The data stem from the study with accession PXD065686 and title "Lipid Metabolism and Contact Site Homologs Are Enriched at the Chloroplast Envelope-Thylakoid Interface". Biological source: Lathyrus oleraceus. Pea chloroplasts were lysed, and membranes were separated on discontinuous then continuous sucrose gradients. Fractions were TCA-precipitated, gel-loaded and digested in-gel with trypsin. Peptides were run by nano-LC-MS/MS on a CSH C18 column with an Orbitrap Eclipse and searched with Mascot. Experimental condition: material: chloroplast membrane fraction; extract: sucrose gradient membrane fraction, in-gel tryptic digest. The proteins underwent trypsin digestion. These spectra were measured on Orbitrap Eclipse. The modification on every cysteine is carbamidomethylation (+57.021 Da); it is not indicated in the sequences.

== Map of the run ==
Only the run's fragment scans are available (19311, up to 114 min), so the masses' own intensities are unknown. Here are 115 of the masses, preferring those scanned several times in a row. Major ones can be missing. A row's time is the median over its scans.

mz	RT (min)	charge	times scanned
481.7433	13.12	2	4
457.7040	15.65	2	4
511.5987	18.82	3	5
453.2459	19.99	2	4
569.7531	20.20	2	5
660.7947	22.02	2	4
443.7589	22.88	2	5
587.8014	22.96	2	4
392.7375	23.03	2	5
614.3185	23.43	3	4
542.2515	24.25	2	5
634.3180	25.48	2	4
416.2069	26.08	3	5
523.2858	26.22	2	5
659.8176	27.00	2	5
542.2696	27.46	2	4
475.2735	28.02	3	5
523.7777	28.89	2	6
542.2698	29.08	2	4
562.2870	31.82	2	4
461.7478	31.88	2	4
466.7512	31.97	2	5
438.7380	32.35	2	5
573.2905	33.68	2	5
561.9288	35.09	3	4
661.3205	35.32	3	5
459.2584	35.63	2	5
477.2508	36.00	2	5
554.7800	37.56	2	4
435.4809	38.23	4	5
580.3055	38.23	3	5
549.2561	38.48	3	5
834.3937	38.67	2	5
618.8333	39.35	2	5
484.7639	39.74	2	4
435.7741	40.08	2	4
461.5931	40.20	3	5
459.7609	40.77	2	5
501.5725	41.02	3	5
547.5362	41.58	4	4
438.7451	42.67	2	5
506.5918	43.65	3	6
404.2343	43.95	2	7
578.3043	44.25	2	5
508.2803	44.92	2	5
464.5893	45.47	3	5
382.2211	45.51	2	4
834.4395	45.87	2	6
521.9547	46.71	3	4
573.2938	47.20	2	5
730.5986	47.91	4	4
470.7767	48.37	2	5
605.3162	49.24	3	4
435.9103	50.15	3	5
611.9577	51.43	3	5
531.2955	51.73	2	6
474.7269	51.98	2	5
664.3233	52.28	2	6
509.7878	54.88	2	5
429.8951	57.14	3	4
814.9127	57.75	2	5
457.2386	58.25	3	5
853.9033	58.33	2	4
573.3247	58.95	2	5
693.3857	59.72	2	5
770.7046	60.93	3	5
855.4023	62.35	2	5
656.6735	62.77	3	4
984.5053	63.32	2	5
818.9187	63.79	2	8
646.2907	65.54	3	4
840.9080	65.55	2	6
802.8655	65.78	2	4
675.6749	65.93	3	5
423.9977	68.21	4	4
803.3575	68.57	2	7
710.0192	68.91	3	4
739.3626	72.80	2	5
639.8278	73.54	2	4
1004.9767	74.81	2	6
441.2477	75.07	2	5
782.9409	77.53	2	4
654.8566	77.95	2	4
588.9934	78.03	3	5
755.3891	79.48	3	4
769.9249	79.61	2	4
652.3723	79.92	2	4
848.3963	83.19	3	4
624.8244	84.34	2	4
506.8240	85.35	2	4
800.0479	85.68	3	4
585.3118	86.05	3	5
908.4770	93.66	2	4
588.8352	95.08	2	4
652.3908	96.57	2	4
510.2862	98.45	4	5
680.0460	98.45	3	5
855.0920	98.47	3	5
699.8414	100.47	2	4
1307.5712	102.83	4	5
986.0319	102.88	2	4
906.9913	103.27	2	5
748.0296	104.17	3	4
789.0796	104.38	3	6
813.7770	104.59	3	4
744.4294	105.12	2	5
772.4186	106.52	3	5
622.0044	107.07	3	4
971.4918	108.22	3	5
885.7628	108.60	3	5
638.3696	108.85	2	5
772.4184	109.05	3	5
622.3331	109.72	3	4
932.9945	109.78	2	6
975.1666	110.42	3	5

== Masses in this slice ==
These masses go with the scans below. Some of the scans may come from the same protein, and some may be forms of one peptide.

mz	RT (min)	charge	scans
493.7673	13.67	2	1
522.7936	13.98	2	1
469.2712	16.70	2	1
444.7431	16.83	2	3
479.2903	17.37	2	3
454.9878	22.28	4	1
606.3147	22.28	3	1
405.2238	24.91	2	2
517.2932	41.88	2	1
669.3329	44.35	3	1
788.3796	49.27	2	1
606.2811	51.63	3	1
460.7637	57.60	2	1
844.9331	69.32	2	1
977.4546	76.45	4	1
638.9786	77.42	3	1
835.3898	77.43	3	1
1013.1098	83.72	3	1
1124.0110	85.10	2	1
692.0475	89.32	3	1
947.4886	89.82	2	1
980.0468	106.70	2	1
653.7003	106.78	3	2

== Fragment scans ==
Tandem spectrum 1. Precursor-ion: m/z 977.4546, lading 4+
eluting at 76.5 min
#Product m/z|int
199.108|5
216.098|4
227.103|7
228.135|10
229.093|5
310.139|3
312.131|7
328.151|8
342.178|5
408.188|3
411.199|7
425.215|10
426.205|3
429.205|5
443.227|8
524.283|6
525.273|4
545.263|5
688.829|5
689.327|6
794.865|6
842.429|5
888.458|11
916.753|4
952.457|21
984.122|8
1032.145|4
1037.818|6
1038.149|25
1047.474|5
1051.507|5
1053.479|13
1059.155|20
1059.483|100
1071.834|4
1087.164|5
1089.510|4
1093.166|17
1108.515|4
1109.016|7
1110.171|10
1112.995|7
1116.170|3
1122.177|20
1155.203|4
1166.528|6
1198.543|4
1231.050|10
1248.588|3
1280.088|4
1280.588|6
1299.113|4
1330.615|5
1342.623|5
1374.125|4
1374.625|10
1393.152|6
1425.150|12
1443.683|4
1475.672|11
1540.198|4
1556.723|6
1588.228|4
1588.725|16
Sequence: none found

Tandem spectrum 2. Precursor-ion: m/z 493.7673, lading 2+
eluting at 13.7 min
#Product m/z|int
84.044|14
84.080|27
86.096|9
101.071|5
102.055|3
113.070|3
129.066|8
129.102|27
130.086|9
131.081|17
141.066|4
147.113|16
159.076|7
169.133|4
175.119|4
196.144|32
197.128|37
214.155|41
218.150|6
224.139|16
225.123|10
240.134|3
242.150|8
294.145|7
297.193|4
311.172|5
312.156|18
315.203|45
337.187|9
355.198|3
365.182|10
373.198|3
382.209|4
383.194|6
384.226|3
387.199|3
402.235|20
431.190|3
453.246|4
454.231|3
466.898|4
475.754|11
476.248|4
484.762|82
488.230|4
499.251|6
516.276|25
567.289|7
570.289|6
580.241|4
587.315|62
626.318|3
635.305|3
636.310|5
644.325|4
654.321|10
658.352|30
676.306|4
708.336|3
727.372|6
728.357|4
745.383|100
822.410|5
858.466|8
Sequence: QLSAANSPAK, high
Peak annotations: 147.113 -> y1 +K | 218.150 -> y2 +A | 315.203 -> y3 +P | 402.235 -> y4 +S | 516.276 -> y5 +N | 587.315 -> y6 +A | 658.352 -> y7 +A | 745.383 -> y8 +S | 373.198 -> y8++ | 858.466 -> y9 +L | 242.150 -> b2 +QL | 129.102 -> y1-H2O | 130.086 -> y1-NH3 | 297.193 -> y3-H2O | 384.226 -> y4-H2O | 499.251 -> y5-NH3 | 570.289 -> y6-NH3 | 727.372 -> y8-H2O | 728.357 -> y8-NH3 | 224.139 -> b2-H2O | 225.123 -> b2-NH3 | 311.172 -> b3-H2O | 312.156 -> b3-NH3 | 382.209 -> b4-H2O | 383.194 -> b4-NH3 | 453.246 -> b5-H2O | 454.231 -> b5-NH3 | 567.289 -> b6-H2O | 654.321 -> b7-H2O | 822.410 -> b9-H2O | 101.071 -> a1 | 214.155 -> a2 | 484.762 -> p-H2O++ | 131.081 -> internal-SA-CO | 141.066 -> internal-SA-H2O | 159.076 -> internal-SA | 84.044 -> imm Q-NH3 | 84.080 -> imm K-NH3 | 86.096 -> imm L/I

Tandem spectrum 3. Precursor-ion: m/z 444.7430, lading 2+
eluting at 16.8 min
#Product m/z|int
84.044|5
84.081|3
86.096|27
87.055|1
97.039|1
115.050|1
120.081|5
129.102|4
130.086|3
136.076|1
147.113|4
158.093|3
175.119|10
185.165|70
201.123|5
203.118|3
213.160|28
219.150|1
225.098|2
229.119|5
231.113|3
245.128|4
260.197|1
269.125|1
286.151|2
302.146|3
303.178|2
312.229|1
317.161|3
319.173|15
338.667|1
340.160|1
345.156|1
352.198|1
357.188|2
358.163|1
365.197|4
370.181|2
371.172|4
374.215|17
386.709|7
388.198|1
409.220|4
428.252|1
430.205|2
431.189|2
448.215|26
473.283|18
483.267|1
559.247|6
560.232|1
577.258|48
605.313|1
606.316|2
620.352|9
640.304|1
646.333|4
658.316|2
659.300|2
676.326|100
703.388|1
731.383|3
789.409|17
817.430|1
Sequence: VLVEEGSR, high
Peak annotations: 175.119 -> y1 +R | 319.173 -> y3 +GS | 448.215 -> y4 +E | 577.258 -> y5 +E | 676.326 -> y6 +V | 338.667 -> y6++ | 789.409 -> y7 +L | 213.160 -> b2 +VL | 312.229 -> b3 +V | 158.093 -> y1-NH3 | 245.128 -> y2-NH3 | 302.146 -> y3-NH3 | 430.205 -> y4-H2O | 431.189 -> y4-NH3 | 559.247 -> y5-H2O | 560.232 -> y5-NH3 | 658.316 -> y6-H2O | 659.300 -> y6-NH3 | 185.165 -> a2 | 201.123 -> internal-VE-CO | 229.119 -> internal-VE | 358.163 -> internal-VEE | 84.044 -> imm E-H2O | 86.096 -> imm L/I

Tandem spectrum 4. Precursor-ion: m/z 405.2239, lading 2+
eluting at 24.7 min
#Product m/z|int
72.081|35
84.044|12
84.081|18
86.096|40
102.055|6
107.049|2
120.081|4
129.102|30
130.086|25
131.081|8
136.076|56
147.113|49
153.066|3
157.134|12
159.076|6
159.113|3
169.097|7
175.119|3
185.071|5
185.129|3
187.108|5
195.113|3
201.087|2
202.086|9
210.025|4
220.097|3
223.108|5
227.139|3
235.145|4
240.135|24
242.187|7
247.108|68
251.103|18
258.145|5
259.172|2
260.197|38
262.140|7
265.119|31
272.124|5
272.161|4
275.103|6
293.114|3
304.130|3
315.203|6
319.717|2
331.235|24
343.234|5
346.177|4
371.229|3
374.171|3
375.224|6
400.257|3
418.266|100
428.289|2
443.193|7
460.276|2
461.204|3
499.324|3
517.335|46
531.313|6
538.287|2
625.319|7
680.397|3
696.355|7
Sequence: EYVSALK, high
Peak annotations: 147.113 -> y1 +K | 260.197 -> y2 +L | 331.235 -> y3 +A | 418.266 -> y4 +S | 517.335 -> y5 +V | 259.172 -> y5++ | 680.397 -> y6 +Y | 293.114 -> b2 +EY | 129.102 -> y1-H2O | 130.086 -> y1-NH3 | 242.187 -> y2-H2O | 400.257 -> y4-H2O | 499.324 -> y5-H2O | 275.103 -> b2-H2O | 374.171 -> b3-H2O | 461.204 -> b4-H2O | 102.055 -> a1 | 265.119 -> a2 | 131.081 -> internal-SA-CO | 157.134 -> internal-AL-CO | 159.076 -> internal-SA | 159.113 -> internal-VS-CO | 169.097 -> internal-VS-H2O | 185.129 -> internal-AL | 187.108 -> internal-VS | 240.135 -> internal-VSA-H2O | 258.145 -> internal-VSA | 272.161 -> internal-SAL | 371.229 -> internal-VSAL | 72.081 -> imm V | 84.044 -> imm E-H2O | 84.081 -> imm K-NH3 | 86.096 -> imm L/I | 136.076 -> imm Y

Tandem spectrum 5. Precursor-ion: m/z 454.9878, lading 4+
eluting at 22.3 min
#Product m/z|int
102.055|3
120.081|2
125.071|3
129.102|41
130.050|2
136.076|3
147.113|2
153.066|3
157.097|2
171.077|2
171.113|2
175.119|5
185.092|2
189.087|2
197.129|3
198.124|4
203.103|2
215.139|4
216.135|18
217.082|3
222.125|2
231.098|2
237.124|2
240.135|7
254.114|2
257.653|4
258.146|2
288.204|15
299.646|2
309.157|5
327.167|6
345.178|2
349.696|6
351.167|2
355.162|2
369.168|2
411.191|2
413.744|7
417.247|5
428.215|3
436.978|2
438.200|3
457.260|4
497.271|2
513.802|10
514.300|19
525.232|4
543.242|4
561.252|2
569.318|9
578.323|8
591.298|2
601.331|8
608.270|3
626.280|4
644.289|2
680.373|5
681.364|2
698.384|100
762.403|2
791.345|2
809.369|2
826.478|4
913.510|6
Sequence: EKSESTELSKPSPEIR, high
Peak annotations: 175.119 -> y1 +R | 288.204 -> y2 +I | 417.247 -> y3 +E | 514.300 -> y4 +P | 257.653 -> y4++ | 601.331 -> y5 +S | 698.384 -> y6 +P | 349.696 -> y6++ | 826.478 -> y7 +K | 413.744 -> y7++ | 913.510 -> y8 +S | 457.260 -> y8++ | 513.802 -> y9++ +L | 578.323 -> y10++ +E | 258.146 -> b2 +EK | 345.178 -> b3 +S | 561.252 -> b5 +ES | 791.345 -> b7 +TE | 497.271 -> y4-NH3 | 680.373 -> y6-H2O | 681.364 -> y6-NH3 | 569.318 -> y10-H2O++ | 240.135 -> b2-H2O | 327.167 -> b3-H2O | 543.242 -> b5-H2O | 644.289 -> b6-H2O | 102.055 -> a1 | 157.097 -> internal-PS-CO | 171.077 -> internal-ST-H2O | 185.092 -> internal-PS | 189.087 -> internal-ST | 198.124 -> internal-KS-H2O | 203.103 -> internal-TE-CO | 216.135 -> internal-KS | 217.082 -> internal-SE | 231.098 -> internal-TE | 411.191 -> internal-PSPE

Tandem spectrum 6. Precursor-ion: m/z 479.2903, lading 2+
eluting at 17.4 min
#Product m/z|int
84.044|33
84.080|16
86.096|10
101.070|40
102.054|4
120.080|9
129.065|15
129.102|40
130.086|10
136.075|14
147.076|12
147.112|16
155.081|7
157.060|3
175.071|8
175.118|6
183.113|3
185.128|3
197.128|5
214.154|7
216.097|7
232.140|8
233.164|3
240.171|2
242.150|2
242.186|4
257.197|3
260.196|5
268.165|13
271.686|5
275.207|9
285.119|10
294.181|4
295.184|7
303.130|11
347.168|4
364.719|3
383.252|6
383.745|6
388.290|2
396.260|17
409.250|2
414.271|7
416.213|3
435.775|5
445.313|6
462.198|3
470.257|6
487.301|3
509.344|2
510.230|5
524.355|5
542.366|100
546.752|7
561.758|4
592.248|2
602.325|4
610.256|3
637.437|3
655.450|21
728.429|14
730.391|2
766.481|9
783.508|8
Sequence: SSQIPGLKK, high
Peak annotations: 147.112 -> y1 +K | 275.207 -> y2 +K | 388.290 -> y3 +L | 445.313 -> y4 +G | 542.366 -> y5 +P | 271.686 -> y5++ | 655.450 -> y6 +I | 783.508 -> y7 +Q | 435.775 -> y8++ +S | 175.071 -> b2 +SS | 303.130 -> b3 +Q | 416.213 -> b4 +I | 129.102 -> y1-H2O | 130.086 -> y1-NH3 | 257.197 -> y2-H2O | 766.481 -> y7-NH3 | 383.745 -> y7-NH3++ | 157.060 -> b2-H2O | 285.119 -> b3-H2O | 147.076 -> a2 | 155.081 -> internal-PG | 214.154 -> internal-QI-CO | 216.097 -> internal-SQ | 242.150 -> internal-QI | 242.186 -> internal-LK | 268.165 -> internal-IPG | 396.260 -> internal-PGLK | 84.044 -> imm Q-NH3 | 84.080 -> imm K-NH3 | 86.096 -> imm L/I | 101.070 -> imm Q

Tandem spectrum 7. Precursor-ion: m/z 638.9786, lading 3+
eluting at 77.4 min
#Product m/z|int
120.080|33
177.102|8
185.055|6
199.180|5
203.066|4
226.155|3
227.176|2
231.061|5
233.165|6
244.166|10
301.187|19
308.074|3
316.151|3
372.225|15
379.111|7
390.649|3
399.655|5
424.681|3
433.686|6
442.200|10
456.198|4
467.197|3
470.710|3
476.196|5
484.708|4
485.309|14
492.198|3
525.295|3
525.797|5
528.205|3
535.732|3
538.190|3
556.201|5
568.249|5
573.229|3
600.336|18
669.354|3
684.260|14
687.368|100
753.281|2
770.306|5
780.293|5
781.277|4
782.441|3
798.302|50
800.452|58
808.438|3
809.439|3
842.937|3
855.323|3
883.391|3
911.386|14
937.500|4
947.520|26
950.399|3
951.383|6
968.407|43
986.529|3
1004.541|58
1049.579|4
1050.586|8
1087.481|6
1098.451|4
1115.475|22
Sequence: DDTSHQNIGFLSDIAGPK, high
Peak annotations: 244.166 -> y2 +PK | 301.187 -> y3 +G | 372.225 -> y4 +A | 485.309 -> y5 +I | 600.336 -> y6 +D | 687.368 -> y7 +S | 800.452 -> y8 +L | 947.520 -> y9 +F | 1004.541 -> y10 +G | 842.937 -> y16++ | 231.061 -> b2 +DD | 556.201 -> b5 +TSH | 684.260 -> b6 +Q | 798.302 -> b7 +N | 399.655 -> b7++ | 911.386 -> b8 +I | 456.198 -> b8++ | 968.407 -> b9 +G | 484.708 -> b9++ | 1115.475 -> b10 +F | 226.155 -> y2-H2O | 669.354 -> y7-H2O | 782.441 -> y8-H2O | 986.529 -> y10-H2O | 538.190 -> b5-H2O | 780.293 -> b7-H2O | 781.277 -> b7-NH3 | 390.649 -> b7-H2O++ | 950.399 -> b9-H2O | 951.383 -> b9-NH3 | 476.196 -> b9-NH3++ | 1098.451 -> b10-NH3 | 203.066 -> a2 | 528.205 -> a5 | 770.306 -> a7 | 883.391 -> a8 | 1087.481 -> a10 | 316.151 -> internal-LSD | 467.197 -> internal-SHQN | 120.080 -> imm F

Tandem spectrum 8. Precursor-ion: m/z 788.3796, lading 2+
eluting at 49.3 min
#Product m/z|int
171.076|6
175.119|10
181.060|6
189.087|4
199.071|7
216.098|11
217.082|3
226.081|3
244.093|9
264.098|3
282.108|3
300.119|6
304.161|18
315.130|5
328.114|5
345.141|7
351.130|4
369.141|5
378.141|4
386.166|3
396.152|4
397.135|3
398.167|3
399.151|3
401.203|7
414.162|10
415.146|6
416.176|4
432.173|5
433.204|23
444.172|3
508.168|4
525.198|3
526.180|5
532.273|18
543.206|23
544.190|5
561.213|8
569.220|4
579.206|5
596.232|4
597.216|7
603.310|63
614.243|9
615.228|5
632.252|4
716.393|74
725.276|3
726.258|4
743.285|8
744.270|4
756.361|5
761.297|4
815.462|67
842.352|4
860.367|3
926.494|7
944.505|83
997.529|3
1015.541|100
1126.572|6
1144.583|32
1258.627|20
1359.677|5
Sequence: ESTNEAEVIAVEER, high
Peak annotations: 175.119 -> y1 +R | 304.161 -> y2 +E | 433.204 -> y3 +E | 532.273 -> y4 +V | 603.310 -> y5 +A | 716.393 -> y6 +I | 815.462 -> y7 +V | 944.505 -> y8 +E | 1015.541 -> y9 +A | 1144.583 -> y10 +E | 1258.627 -> y11 +N | 1359.677 -> y12 +T | 217.082 -> b2 +ES | 432.173 -> b4 +TN | 561.213 -> b5 +E | 632.252 -> b6 +A | 761.297 -> b7 +E | 860.367 -> b8 +V | 416.176 -> y3-NH3 | 926.494 -> y8-H2O | 997.529 -> y9-H2O | 1126.572 -> y10-H2O | 199.071 -> b2-H2O | 300.119 -> b3-H2O | 414.162 -> b4-H2O | 415.146 -> b4-NH3 | 543.206 -> b5-H2O | 544.190 -> b5-NH3 | 614.243 -> b6-H2O | 615.228 -> b6-NH3 | 743.285 -> b7-H2O | 744.270 -> b7-NH3 | 842.352 -> b8-H2O | 189.087 -> a2 | 216.098 -> internal-TN | 226.081 -> internal-NE-H2O | 244.093 -> internal-NE | 315.130 -> internal-NEA | 345.141 -> internal-TNE | 444.172 -> internal-NEAE

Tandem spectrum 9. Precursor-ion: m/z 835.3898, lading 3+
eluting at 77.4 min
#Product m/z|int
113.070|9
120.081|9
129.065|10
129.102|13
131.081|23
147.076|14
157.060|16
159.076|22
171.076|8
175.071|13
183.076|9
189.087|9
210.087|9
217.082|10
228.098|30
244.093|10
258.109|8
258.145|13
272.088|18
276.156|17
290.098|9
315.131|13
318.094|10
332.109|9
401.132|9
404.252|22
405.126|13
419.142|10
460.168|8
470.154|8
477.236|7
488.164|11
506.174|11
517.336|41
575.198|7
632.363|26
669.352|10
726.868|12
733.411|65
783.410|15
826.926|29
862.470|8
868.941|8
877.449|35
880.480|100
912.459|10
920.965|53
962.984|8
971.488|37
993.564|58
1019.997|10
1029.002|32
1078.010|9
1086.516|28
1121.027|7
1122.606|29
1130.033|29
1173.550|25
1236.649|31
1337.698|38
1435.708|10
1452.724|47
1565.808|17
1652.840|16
Sequence: ASSSDDTSTSLDTNELFTDLKEK, high
Peak annotations: 276.156 -> y2 +EK | 404.252 -> y3 +K | 517.336 -> y4 +L | 632.363 -> y5 +D | 733.411 -> y6 +T | 880.480 -> y7 +F | 993.564 -> y8 +L | 1122.606 -> y9 +E | 1236.649 -> y10 +N | 1337.698 -> y11 +T | 669.352 -> y11++ | 1452.724 -> y12 +D | 726.868 -> y12++ | 1565.808 -> y13 +L | 783.410 -> y13++ | 1652.840 -> y14 +S | 826.926 -> y14++ | 877.449 -> y15++ +T | 920.965 -> y16++ +S | 971.488 -> y17++ +T | 1029.002 -> y18++ +D | 1086.516 -> y19++ +D | 1130.033 -> y20++ +S | 1173.550 -> y21++ +S | 159.076 -> b2 +AS | 129.102 -> y1-H2O | 258.145 -> y2-H2O | 862.470 -> y7-H2O | 1435.708 -> y12-NH3 | 868.941 -> y15-NH3++ | 912.459 -> y16-NH3++ | 962.984 -> y17-NH3++ | 1019.997 -> y18-H2O++ | 1078.010 -> y19-NH3++ | 1121.027 -> y20-H2O++ | 228.098 -> b3-H2O | 315.131 -> b4-H2O | 131.081 -> a2 | 147.076 -> internal-SS-CO | 157.060 -> internal-SS-H2O | 171.076 -> internal-TS-H2O | 175.071 -> internal-SS | 189.087 -> internal-TS | 217.082 -> internal-DT | 244.093 -> internal-NE | 272.088 -> internal-SSD-H2O | 290.098 -> internal-SSD | 318.094 -> internal-SDD | 332.109 -> internal-DDT | 405.126 -> internal-SSDD | 419.142 -> internal-SDDT | 460.168 -> internal-DTNE | 477.236 -> internal-LFTD | 120.081 -> imm F

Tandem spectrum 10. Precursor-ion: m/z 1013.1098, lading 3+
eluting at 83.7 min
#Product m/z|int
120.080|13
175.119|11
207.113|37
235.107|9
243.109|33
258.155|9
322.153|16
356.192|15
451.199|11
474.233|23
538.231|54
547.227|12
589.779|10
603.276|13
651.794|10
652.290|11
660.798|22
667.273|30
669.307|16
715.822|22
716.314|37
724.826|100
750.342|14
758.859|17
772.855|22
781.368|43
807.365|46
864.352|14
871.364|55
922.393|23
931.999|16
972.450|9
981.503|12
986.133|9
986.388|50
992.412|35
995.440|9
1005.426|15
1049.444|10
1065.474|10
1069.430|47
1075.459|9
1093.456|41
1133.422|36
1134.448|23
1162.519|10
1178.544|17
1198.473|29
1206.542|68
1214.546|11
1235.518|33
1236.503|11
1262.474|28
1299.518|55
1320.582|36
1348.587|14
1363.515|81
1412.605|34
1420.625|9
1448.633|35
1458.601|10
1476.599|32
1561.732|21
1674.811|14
Sequence: SFNDERDQTLNQLLTEM(+15.99)DGFESEM(+15.99)R, high
Peak annotations: 175.119 -> y1 +R | 322.153 -> y2 +M(+15.99) | 451.199 -> y3 +E | 538.231 -> y4 +S | 667.273 -> y5 +E | 871.364 -> y7 +GF | 986.388 -> y8 +D | 1133.422 -> y9 +M(+15.99) | 1262.474 -> y10 +E | 1363.515 -> y11 +T | 1476.599 -> y12 +L | 235.107 -> b2 +SF | 864.352 -> b7 | 992.412 -> b8 +Q | 1093.456 -> b9 +T | 547.227 -> b9++ | 1206.542 -> b10 +L | 1320.582 -> b11 +N | 660.798 -> b11++ | 1448.633 -> b12 +Q | 724.826 -> b12++ | 1561.732 -> b13 +L | 781.368 -> b13++ | 1674.811 -> b14 +L | 258.155 -> y2-CH4SO | 474.233 -> y4-CH4SO | 603.276 -> y5-CH4SO | 750.342 -> y6-CH4SO | 807.365 -> y7-CH4SO | 922.393 -> y8-CH4SO | 1069.430 -> y9-CH4SO | 1198.473 -> y10-CH4SO | 1299.518 -> y11-CH4SO | 1412.605 -> y12-CH4SO | 1458.601 -> y12-H2O | 1214.546 -> y20-NH3++ | 1075.459 -> b9-H2O | 651.794 -> b11-H2O++ | 652.290 -> b11-NH3++ | 715.822 -> b12-H2O++ | 716.314 -> b12-NH3++ | 772.855 -> b13-NH3++ | 207.113 -> a2 | 1178.544 -> a10 | 243.109 -> internal-NQ | 356.192 -> internal-LNQ | 120.080 -> imm F

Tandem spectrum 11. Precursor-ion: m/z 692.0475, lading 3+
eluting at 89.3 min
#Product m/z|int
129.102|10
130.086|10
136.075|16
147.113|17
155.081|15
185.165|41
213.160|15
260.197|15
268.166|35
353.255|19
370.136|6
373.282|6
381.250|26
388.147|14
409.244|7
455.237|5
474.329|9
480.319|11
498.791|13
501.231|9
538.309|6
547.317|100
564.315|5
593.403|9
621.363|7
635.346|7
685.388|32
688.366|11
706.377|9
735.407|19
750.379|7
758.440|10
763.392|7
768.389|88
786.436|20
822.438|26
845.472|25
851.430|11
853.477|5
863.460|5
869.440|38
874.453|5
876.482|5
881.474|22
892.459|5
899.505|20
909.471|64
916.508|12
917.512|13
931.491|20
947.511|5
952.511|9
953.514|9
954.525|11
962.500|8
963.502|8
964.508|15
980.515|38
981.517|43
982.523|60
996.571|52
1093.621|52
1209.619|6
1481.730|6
Sequence: unassigned
Several fragments fit a peptide of similar m/z: VLPGLIGGSADLASSNM(+15.99)TLLK/3 at m/z 691.71, with 147.113 -> y1 | 213.160 -> b2 | 260.197 -> y2 | 373.282 -> y3 | 474.329 -> y4 | 480.319 -> b5 | 593.403 -> b6 | 621.363 -> y5 | 735.407 -> y6 | 822.438 -> y7 | 909.471 -> y8 | 1093.621 -> b12

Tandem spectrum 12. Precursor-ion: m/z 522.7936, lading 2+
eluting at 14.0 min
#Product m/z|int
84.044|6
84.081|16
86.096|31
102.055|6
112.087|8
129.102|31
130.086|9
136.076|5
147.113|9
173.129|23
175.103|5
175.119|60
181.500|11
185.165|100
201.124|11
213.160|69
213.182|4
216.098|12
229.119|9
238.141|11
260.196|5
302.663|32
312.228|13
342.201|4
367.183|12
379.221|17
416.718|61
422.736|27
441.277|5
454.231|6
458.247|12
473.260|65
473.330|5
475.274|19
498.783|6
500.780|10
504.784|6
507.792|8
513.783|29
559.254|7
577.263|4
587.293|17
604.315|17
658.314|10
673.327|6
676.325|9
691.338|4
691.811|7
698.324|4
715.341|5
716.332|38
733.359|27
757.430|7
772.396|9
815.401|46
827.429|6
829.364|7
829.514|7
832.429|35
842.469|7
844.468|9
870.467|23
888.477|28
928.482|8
Against scan 3, the neutral mass is about 156.10 Da heavier. Recurring here: that scan's b2, b3 and y1. Moved by the same mass, divided by the ion's charge: scan 3's y3 to 475.274 (y4 here), y4 to 604.315 (y5 here), y5 to 733.359 (y6 here), y6 to 832.429 (y7 here), y6++ to 416.718 (y7++ here).
Sequence: VLVEEGSRR, high
Peak annotations: 175.119 -> y1 +R | 475.274 -> y4 +GSR | 238.141 -> y4++ | 604.315 -> y5 +E | 302.663 -> y5++ | 733.359 -> y6 +E | 367.183 -> y6++ | 832.429 -> y7 +V | 416.718 -> y7++ | 473.260 -> y8++ +L | 213.160 -> b2 +VL | 312.228 -> b3 +V | 870.467 -> b8 | 458.247 -> y4-NH3 | 587.293 -> y5-NH3 | 716.332 -> y6-NH3 | 815.401 -> y7-NH3 | 928.482 -> y8-NH3 | 185.165 -> a2 | 842.469 -> a8 | 513.783 -> p-H2O++ | 201.124 -> internal-VE-CO | 229.119 -> internal-VE | 342.201 -> internal-LVE | 84.044 -> imm E-H2O | 86.096 -> imm L/I | 102.055 -> imm E | 112.087 -> imm R-NH3

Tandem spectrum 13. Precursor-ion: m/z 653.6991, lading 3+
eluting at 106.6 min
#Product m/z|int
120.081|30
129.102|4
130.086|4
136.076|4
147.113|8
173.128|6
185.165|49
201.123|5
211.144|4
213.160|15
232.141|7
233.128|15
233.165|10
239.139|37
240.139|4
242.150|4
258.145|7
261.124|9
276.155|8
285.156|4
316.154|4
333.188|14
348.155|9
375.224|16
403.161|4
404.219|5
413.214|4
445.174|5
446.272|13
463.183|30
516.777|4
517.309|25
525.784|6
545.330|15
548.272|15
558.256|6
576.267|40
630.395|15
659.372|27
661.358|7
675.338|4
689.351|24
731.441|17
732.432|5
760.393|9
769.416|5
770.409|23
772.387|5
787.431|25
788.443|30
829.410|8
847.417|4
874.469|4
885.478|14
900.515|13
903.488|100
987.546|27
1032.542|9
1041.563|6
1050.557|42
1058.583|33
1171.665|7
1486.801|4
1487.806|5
Sequence: IVPYSDLIASLQNGIVEK, high
Peak annotations: 147.113 -> y1 +K | 276.155 -> y2 +E | 375.224 -> y3 +V | 545.330 -> y5 +GI | 659.372 -> y6 +N | 787.431 -> y7 +Q | 900.515 -> y8 +L | 987.546 -> y9 +S | 1058.583 -> y10 +A | 1171.665 -> y11 +I | 1486.801 -> y14 +SDL | 213.160 -> b2 +IV | 675.338 -> b6 | 129.102 -> y1-H2O | 130.086 -> y1-NH3 | 258.145 -> y2-H2O | 769.416 -> y7-H2O | 770.409 -> b7-H2O | 1041.563 -> b10-H2O | 185.165 -> a2 | 285.156 -> internal-NGI | 348.155 -> internal-PYS | 413.214 -> internal-LQNG | 463.183 -> internal-PYSD | 576.267 -> internal-PYSDL | 689.351 -> internal-PYSDLI | 136.076 -> imm Y | 1487.806 -> y14 13C

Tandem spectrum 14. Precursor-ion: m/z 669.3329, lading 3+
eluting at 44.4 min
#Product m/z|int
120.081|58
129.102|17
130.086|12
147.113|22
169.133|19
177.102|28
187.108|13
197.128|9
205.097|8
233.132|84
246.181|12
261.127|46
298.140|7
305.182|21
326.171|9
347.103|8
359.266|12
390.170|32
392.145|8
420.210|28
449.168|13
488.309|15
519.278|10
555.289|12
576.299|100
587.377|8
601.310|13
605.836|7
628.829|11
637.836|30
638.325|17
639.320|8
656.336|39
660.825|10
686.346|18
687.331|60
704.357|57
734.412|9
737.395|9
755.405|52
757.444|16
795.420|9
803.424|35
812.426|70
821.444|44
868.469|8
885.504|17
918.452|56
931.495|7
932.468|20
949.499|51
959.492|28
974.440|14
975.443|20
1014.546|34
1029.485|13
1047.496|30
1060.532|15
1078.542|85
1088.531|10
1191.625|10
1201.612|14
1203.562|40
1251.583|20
Sequence: KPNSQTVGFEDVQGVDSAK, high
Peak annotations: 147.113 -> y1 +K | 305.182 -> y3 +SA | 420.210 -> y4 +D | 519.278 -> y5 +V | 576.299 -> y6 +G | 704.357 -> y7 +Q | 803.424 -> y8 +V | 918.452 -> y9 +D | 1047.496 -> y10 +E | 1251.583 -> y12 +GF | 555.289 -> b5 | 656.336 -> b6 +T | 755.405 -> b7 +V | 812.426 -> b8 +G | 959.492 -> b9 +F | 1088.531 -> b10 +E | 1203.562 -> b11 +D | 129.102 -> y1-H2O | 130.086 -> y1-NH3 | 686.346 -> y7-H2O | 687.331 -> y7-NH3 | 1029.485 -> y10-H2O | 638.325 -> b6-H2O | 737.395 -> b7-H2O | 931.495 -> a9 | 177.102 -> internal-GF-CO | 205.097 -> internal-GF | 392.145 -> internal-FED | 449.168 -> internal-GFED | 120.081 -> imm F
Further peaks fit a co-eluting peptide: M(+15.99)LEQSM(+15.99)VELVK/2 at m/z 669.84, with 246.181 -> y2 | 261.127 -> b2 | 359.266 -> y3 | 390.170 -> b3 | 488.309 -> y4 | 587.377 -> y5 | 734.412 -> y6 | 821.444 -> y7 | 949.499 -> y8 | 1078.542 -> y9 | 1191.625 -> y10

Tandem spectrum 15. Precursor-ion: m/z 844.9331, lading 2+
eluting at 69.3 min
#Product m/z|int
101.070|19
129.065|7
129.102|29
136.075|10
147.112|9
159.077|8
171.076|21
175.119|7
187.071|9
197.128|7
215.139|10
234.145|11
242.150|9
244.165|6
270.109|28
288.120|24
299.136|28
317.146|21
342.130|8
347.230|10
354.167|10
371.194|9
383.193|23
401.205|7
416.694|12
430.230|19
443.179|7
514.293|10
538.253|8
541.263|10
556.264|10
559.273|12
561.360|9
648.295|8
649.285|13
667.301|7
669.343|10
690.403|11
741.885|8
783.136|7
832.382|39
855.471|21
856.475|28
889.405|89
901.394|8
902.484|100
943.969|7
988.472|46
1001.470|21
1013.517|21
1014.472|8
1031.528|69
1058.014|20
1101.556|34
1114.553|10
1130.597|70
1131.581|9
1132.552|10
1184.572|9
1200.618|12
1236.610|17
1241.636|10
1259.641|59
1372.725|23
Sequence: STQLEVEPDETILSK, high
Peak annotations: 147.112 -> y1 +K | 234.145 -> y2 +S | 347.230 -> y3 +L | 561.360 -> y5 +TI | 690.403 -> y6 +E | 902.484 -> y8 +PD | 1031.528 -> y9 +E | 1130.597 -> y10 +V | 1259.641 -> y11 +E | 1372.725 -> y12 +L | 317.146 -> b3 +STQ | 430.230 -> b4 +L | 559.273 -> b5 +E | 129.102 -> y1-H2O | 1013.517 -> y9-H2O | 1241.636 -> y11-H2O | 741.885 -> y13-H2O++ | 171.076 -> b2-H2O | 299.136 -> b3-H2O | 541.263 -> b5-H2O | 197.128 -> internal-TI-H2O | 215.139 -> internal-TI | 242.150 -> internal-QL | 342.130 -> internal-EPD | 371.194 -> internal-QLE | 443.179 -> internal-PDET | 556.264 -> internal-PDETI | 669.343 -> internal-PDETIL | 101.070 -> imm Q

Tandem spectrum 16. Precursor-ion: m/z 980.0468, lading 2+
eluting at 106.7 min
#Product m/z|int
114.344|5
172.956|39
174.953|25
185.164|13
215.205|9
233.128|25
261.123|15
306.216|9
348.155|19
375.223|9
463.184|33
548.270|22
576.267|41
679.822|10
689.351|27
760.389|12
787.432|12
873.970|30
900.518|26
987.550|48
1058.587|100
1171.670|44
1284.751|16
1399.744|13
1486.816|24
The same neutral mass as scan 13, at another charge and at about the same time. Shared peaks include scan 13's y3, y7, y8, y9, y10, y11 and y14.
Sequence: IVPYSDLIASLQNGIVEK, high
Peak annotations: 375.223 -> y3 +VEK | 787.432 -> y7 | 900.518 -> y8 +L | 987.550 -> y9 +S | 1058.587 -> y10 +A | 1171.670 -> y11 +I | 1284.751 -> y12 +L | 1486.816 -> y14 +SD | 873.970 -> y16++ +PY | 185.164 -> a2 | 233.128 -> internal-PY-CO | 261.123 -> internal-PY | 348.155 -> internal-PYS | 463.184 -> internal-PYSD | 576.267 -> internal-PYSDL | 689.351 -> internal-PYSDLI

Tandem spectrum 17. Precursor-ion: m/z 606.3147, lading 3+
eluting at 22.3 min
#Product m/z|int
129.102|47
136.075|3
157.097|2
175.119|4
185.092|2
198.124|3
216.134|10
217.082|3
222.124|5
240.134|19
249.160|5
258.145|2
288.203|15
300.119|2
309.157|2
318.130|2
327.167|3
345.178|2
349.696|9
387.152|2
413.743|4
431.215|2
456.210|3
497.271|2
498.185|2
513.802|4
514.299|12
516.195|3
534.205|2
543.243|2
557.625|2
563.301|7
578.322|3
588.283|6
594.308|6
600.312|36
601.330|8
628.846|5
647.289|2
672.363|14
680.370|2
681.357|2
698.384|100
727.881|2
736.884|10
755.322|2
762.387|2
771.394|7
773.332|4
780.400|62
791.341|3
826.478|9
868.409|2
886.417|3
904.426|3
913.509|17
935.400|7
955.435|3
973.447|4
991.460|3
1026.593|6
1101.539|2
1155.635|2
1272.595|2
Same neutral mass as scan 5, in a different charge state and at about the same time. The peaks in common include scan 5's y5, y6, y6++, y7, y7++, y8, y9++ and y10++.
Sequence: EKSESTELSKPSPEIR, high
Peak annotations: 175.119 -> y1 +R | 288.203 -> y2 +I | 514.299 -> y4 +PE | 601.330 -> y5 +S | 698.384 -> y6 +P | 349.696 -> y6++ | 826.478 -> y7 +K | 413.743 -> y7++ | 913.509 -> y8 +S | 1026.593 -> y9 +L | 513.802 -> y9++ | 1155.635 -> y10 +E | 578.322 -> y10++ | 628.846 -> y11++ +T | 672.363 -> y12++ +S | 736.884 -> y13++ +E | 780.400 -> y14++ +S | 563.301 -> y15+++ +K | 258.145 -> b2 +EK | 345.178 -> b3 +S | 791.341 -> b7 | 904.426 -> b8 +L | 991.460 -> b9 +S | 497.271 -> y4-NH3 | 680.370 -> y6-H2O | 681.357 -> y6-NH3 | 727.881 -> y13-H2O++ | 771.394 -> y14-H2O++ | 240.134 -> b2-H2O | 327.167 -> b3-H2O | 456.210 -> b4-H2O | 543.243 -> b5-H2O | 773.332 -> b7-H2O | 886.417 -> b8-H2O | 973.447 -> b9-H2O | 1101.539 -> b10-H2O | 600.312 -> p-H2O+++ | 157.097 -> internal-PS-CO | 185.092 -> internal-PS | 198.124 -> internal-KS-H2O | 216.134 -> internal-KS | 217.082 -> internal-SE | 300.119 -> internal-EST-H2O | 318.130 -> internal-EST | 431.215 -> internal-STEL

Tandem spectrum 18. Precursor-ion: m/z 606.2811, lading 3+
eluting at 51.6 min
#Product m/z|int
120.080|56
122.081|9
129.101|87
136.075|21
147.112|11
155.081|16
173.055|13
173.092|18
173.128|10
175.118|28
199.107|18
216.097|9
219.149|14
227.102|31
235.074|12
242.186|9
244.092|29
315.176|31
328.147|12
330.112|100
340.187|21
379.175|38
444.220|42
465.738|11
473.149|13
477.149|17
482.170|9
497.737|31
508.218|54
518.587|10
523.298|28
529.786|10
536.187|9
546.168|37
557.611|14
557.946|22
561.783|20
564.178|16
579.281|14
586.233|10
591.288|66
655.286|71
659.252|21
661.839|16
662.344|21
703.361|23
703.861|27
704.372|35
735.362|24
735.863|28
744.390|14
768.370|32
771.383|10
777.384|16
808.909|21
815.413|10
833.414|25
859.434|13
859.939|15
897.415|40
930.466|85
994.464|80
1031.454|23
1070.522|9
Sequence: no peptide assigned

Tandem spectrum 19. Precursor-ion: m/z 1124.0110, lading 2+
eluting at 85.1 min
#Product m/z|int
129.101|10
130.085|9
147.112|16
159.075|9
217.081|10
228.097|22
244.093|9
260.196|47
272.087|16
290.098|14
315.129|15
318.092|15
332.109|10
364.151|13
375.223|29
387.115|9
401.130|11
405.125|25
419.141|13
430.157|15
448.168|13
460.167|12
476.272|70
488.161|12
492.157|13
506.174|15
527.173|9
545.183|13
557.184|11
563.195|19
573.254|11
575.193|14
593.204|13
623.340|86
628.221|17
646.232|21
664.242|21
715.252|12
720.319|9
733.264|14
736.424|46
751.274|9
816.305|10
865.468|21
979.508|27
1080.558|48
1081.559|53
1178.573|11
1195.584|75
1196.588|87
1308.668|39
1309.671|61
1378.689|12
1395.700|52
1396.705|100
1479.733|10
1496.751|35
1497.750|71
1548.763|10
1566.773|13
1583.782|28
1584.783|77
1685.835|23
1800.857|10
Relative to scan 9, the neutral mass is about 257.14 Da lighter. Recurring here: scan 9's b2. Moved by the same mass: scan 9's y3 to 147.112 (y1 here), y4 to 260.196 (y2 here), y5 to 375.223 (y3 here), y6 to 476.272 (y4 here), y7 to 623.340 (y5 here).
Sequence: ASSSDDTSTSLDTNELFTDLK, high
Peak annotations: 147.112 -> y1 +K | 260.196 -> y2 +L | 375.223 -> y3 +D | 476.272 -> y4 +T | 623.340 -> y5 +F | 736.424 -> y6 +L | 865.468 -> y7 +E | 979.508 -> y8 +N | 1080.558 -> y9 +T | 1195.584 -> y10 +D | 1308.668 -> y11 +L | 1395.700 -> y12 +S | 1496.751 -> y13 +T | 1583.782 -> y14 +S | 159.075 -> b2 +AS | 448.168 -> b5 +SSD | 563.195 -> b6 +D | 664.242 -> b7 +T | 751.274 -> b8 +S | 129.101 -> y1-H2O | 130.085 -> y1-NH3 | 1479.733 -> y13-NH3 | 228.097 -> b3-H2O | 315.129 -> b4-H2O | 430.157 -> b5-H2O | 545.183 -> b6-H2O | 646.232 -> b7-H2O | 733.264 -> b8-H2O | 217.081 -> internal-DT | 244.093 -> internal-NE | 272.087 -> internal-SSD-H2O | 290.098 -> internal-SSD | 318.092 -> internal-SDD | 332.109 -> internal-DDT | 364.151 -> internal-FTD | 405.125 -> internal-SSDD | 419.141 -> internal-SDDT | 460.167 -> internal-DTNE | 1081.559 -> y9 13C | 1196.588 -> y10 13C | 1309.671 -> y11 13C

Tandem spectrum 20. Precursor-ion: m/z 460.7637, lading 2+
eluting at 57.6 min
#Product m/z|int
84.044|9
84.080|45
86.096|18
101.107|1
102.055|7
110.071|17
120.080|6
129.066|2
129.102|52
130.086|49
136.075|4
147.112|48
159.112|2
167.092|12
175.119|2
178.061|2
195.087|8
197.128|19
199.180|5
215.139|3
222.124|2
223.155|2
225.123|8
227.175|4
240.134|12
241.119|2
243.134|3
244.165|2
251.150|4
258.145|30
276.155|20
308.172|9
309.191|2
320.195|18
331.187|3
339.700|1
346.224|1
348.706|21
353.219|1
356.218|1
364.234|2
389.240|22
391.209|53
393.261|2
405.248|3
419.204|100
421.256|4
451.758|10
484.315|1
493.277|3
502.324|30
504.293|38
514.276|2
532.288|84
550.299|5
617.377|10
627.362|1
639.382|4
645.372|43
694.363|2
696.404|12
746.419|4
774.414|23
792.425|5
Sequence: (-17.03)-QLGHLLEK, high
Peak annotations: 147.112 -> y1 +K | 276.155 -> y2 +E | 389.240 -> y3 +L | 502.324 -> y4 +L | 639.382 -> y5 +H | 320.195 -> y5++ | 696.404 -> y6 +G | 348.706 -> y6++ | 405.248 -> y7++ +L | 225.123 -> b2 +(-17.03)-QL | 419.204 -> b4 +GH | 532.288 -> b5 +L | 645.372 -> b6 +L | 774.414 -> b7 +E | 129.102 -> y1-H2O | 130.086 -> y1-NH3 | 258.145 -> y2-H2O | 484.315 -> y4-H2O | 339.700 -> y6-H2O++ | 514.276 -> b5-H2O | 627.362 -> b6-H2O | 84.044 -> a1 | 197.128 -> a2 | 391.209 -> a4 | 504.293 -> a5 | 617.377 -> a6 | 746.419 -> a7 | 451.758 -> p-H2O++ | 167.092 -> internal-GH-CO | 195.087 -> internal-GH | 199.180 -> internal-LL-CO | 215.139 -> internal-LE-CO | 223.155 -> internal-HL-CO | 227.175 -> internal-LL | 243.134 -> internal-LE | 251.150 -> internal-HL | 308.172 -> internal-LGH | 356.218 -> internal-LLE | 364.234 -> internal-HLL | 421.256 -> internal-LGHL | 493.277 -> internal-HLLE | 84.080 -> imm K-NH3 | 86.096 -> imm L/I | 101.107 -> imm K | 102.055 -> imm E | 110.071 -> imm H

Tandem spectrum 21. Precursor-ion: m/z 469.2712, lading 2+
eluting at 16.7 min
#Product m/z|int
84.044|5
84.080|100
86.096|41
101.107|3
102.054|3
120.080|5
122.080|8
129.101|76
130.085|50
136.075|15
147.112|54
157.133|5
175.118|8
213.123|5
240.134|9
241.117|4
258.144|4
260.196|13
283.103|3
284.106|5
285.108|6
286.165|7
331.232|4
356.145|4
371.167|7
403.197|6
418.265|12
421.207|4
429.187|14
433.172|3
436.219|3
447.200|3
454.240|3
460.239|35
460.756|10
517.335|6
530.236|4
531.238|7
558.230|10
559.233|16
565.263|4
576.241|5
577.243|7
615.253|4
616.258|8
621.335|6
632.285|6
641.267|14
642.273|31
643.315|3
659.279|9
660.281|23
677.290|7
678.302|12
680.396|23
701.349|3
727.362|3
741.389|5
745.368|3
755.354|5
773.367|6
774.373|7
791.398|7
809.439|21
Compared with scan 4, the neutral mass is about 128.09 Da heavier. Shared peaks include scan 4's y1, y2, y3, y4, y5 and y6. Shifted by that mass: scan 4's b2 to 421.207 (b3 here).
Sequence: KEYVSALK, high
Peak annotations: 147.112 -> y1 +K | 260.196 -> y2 +L | 331.232 -> y3 +A | 418.265 -> y4 +S | 517.335 -> y5 +V | 680.396 -> y6 +Y | 809.439 -> y7 +E | 258.144 -> b2 +KE | 421.207 -> b3 +Y | 129.101 -> y1-H2O | 130.085 -> y1-NH3 | 240.134 -> b2-H2O | 241.117 -> b2-NH3 | 403.197 -> b3-H2O | 101.107 -> a1 | 460.756 -> p-NH3++ | 84.044 -> imm E-H2O | 84.080 -> imm K-NH3 | 86.096 -> imm L/I | 102.054 -> imm E | 136.075 -> imm Y

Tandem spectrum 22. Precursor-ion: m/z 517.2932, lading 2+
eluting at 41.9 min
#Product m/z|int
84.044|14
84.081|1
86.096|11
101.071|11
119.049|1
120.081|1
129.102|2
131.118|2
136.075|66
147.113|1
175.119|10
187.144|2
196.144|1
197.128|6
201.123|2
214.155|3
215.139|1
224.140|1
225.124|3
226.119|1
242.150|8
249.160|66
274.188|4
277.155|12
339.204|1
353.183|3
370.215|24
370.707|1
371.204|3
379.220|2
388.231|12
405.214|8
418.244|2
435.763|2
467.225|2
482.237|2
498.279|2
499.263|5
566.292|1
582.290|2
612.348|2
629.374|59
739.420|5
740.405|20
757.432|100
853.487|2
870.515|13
Sequence: YLQLQNVR, high
Peak annotations: 175.119 -> y1 +R | 274.188 -> y2 +V | 388.231 -> y3 +N | 629.374 -> y5 +LQ | 757.432 -> y6 +Q | 379.220 -> y6++ | 870.515 -> y7 +L | 435.763 -> y7++ | 277.155 -> b2 +YL | 405.214 -> b3 +Q | 371.204 -> y3-NH3 | 498.279 -> y4-H2O | 499.263 -> y4-NH3 | 612.348 -> y5-NH3 | 740.405 -> y6-NH3 | 370.707 -> y6-NH3++ | 853.487 -> y7-NH3 | 249.160 -> a2 | 214.155 -> internal-LQ-CO | 242.150 -> internal-LQ | 84.044 -> imm Q-NH3 | 86.096 -> imm L/I | 101.071 -> imm Q | 136.075 -> imm Y

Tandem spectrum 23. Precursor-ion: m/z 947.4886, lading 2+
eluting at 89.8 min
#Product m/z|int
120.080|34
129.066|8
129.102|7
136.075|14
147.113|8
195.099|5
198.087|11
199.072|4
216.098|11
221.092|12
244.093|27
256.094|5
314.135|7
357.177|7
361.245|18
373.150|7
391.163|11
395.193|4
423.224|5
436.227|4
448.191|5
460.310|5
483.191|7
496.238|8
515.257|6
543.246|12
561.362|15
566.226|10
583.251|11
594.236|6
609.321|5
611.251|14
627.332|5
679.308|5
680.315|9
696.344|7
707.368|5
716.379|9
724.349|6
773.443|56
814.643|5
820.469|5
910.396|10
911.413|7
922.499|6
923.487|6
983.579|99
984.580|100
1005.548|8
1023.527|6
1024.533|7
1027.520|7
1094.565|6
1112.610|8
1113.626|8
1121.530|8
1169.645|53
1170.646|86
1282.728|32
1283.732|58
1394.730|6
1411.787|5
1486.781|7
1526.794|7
Sequence: unknown

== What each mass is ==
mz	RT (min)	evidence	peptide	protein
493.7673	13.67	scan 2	QLSAANSPAK	Inactive ATP-dependent zinc metalloprotease FTSHI 3 (A0A9D5BFE7)
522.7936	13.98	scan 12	VLVEEGSRR	Inactive ATP-dependent zinc metalloprotease FTSHI 3 (A0A9D5BFE7)
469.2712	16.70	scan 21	KEYVSALK	Tetratricopeptide repeat domain-containing protein pyg7 (A0A9D5A6Y0)
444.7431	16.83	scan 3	VLVEEGSR	Inactive ATP-dependent zinc metalloprotease FTSHI 3 (A0A9D5BFE7)
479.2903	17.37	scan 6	SSQIPGLKK	Inactive ATP-dependent zinc metalloprotease FTSHI 3 (A0A9D5BFE7)
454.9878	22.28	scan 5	EKSESTELSKPSPEIR	Protein TRIGALACTOSYLDIACYLGLYCEROL 5, chloroplastic (A0A9D4WJW9)
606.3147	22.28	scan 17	EKSESTELSKPSPEIR	Protein TRIGALACTOSYLDIACYLGLYCEROL 5, chloroplastic (A0A9D4WJW9)
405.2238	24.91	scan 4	EYVSALK	Tetratricopeptide repeat domain-containing protein pyg7 (A0A9D5A6Y0)
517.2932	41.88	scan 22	YLQLQNVR	PsbP C-terminal domain-containing protein (A0A9D4WJD8)
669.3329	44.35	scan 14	KPNSQTVGFEDVQGVDSAK	Inactive ATP-dependent zinc metalloprotease FTSHI 3 (A0A9D5BFE7)
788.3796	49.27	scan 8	ESTNEAEVIAVEER	PsbP domain-containing protein 2 (A0A9D5ABA6)
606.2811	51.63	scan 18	unknown	-
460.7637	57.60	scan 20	(-17.03)-QLGHLLEK	Phosphate transporter (A0A9D5AUP7)
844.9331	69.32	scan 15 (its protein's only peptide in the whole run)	STQLEVEPDETILSK	Ferulic acid decarboxylase 1 (A0A9D5AY76) (rests on one peptide)
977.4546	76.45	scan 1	unknown	-
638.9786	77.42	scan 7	DDTSHQNIGFLSDIAGPK	Phosphate transporter (A0A9D5AUP7)
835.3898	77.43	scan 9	ASSSDDTSTSLDTNELFTDLKEK	Cyanobacterial aminoacyl-tRNA synthetase CAAD domain-containing protein (A0A9D4XMP0)
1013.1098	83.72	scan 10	SFNDERDQTLNQLLTEM(+15.99)DGFESEM(+15.99)R	Inactive ATP-dependent zinc metalloprotease FTSHI 3 (A0A9D5BFE7)
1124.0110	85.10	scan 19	ASSSDDTSTSLDTNELFTDLK	Cyanobacterial aminoacyl-tRNA synthetase CAAD domain-containing protein (A0A9D4XMP0)
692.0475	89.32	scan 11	unknown	-
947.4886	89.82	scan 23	unknown	-
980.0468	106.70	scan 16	IVPYSDLIASLQNGIVEK	Inactive ATP-dependent zinc metalloprotease FTSHI 3 (A0A9D5BFE7)
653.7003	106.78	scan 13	IVPYSDLIASLQNGIVEK	Inactive ATP-dependent zinc metalloprotease FTSHI 3 (A0A9D5BFE7)

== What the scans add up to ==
- Scans 2, 3, 6, 10, 12, 13, 14 and 16: 7 peptides of Inactive ATP-dependent zinc metalloprotease FTSHI 3 (KIW84_011624, A0A9D5BFE7). These scans cover residues 180-206, 251-259, 333-342, 345-363 and 465-489 of its 643 residues.
- Scans 4 and 21: 2 peptides of Tetratricopeptide repeat domain-containing protein pyg7 (KIW84_065046, A0A9D5A6Y0). These scans cover residues 275-282 of its 319 residues.
- Scans 7 and 20: 2 peptides of Phosphate transporter (KIW84_043429, A0A9D5AUP7). These scans cover residues 405-412 and 422-439 of its 615 residues.
- Scans 9 and 19: 2 peptides of Cyanobacterial aminoacyl-tRNA synthetase CAAD domain-containing protein (KIW84_030197, A0A9D4XMP0). These scans cover residues 105-127 of its 208 residues.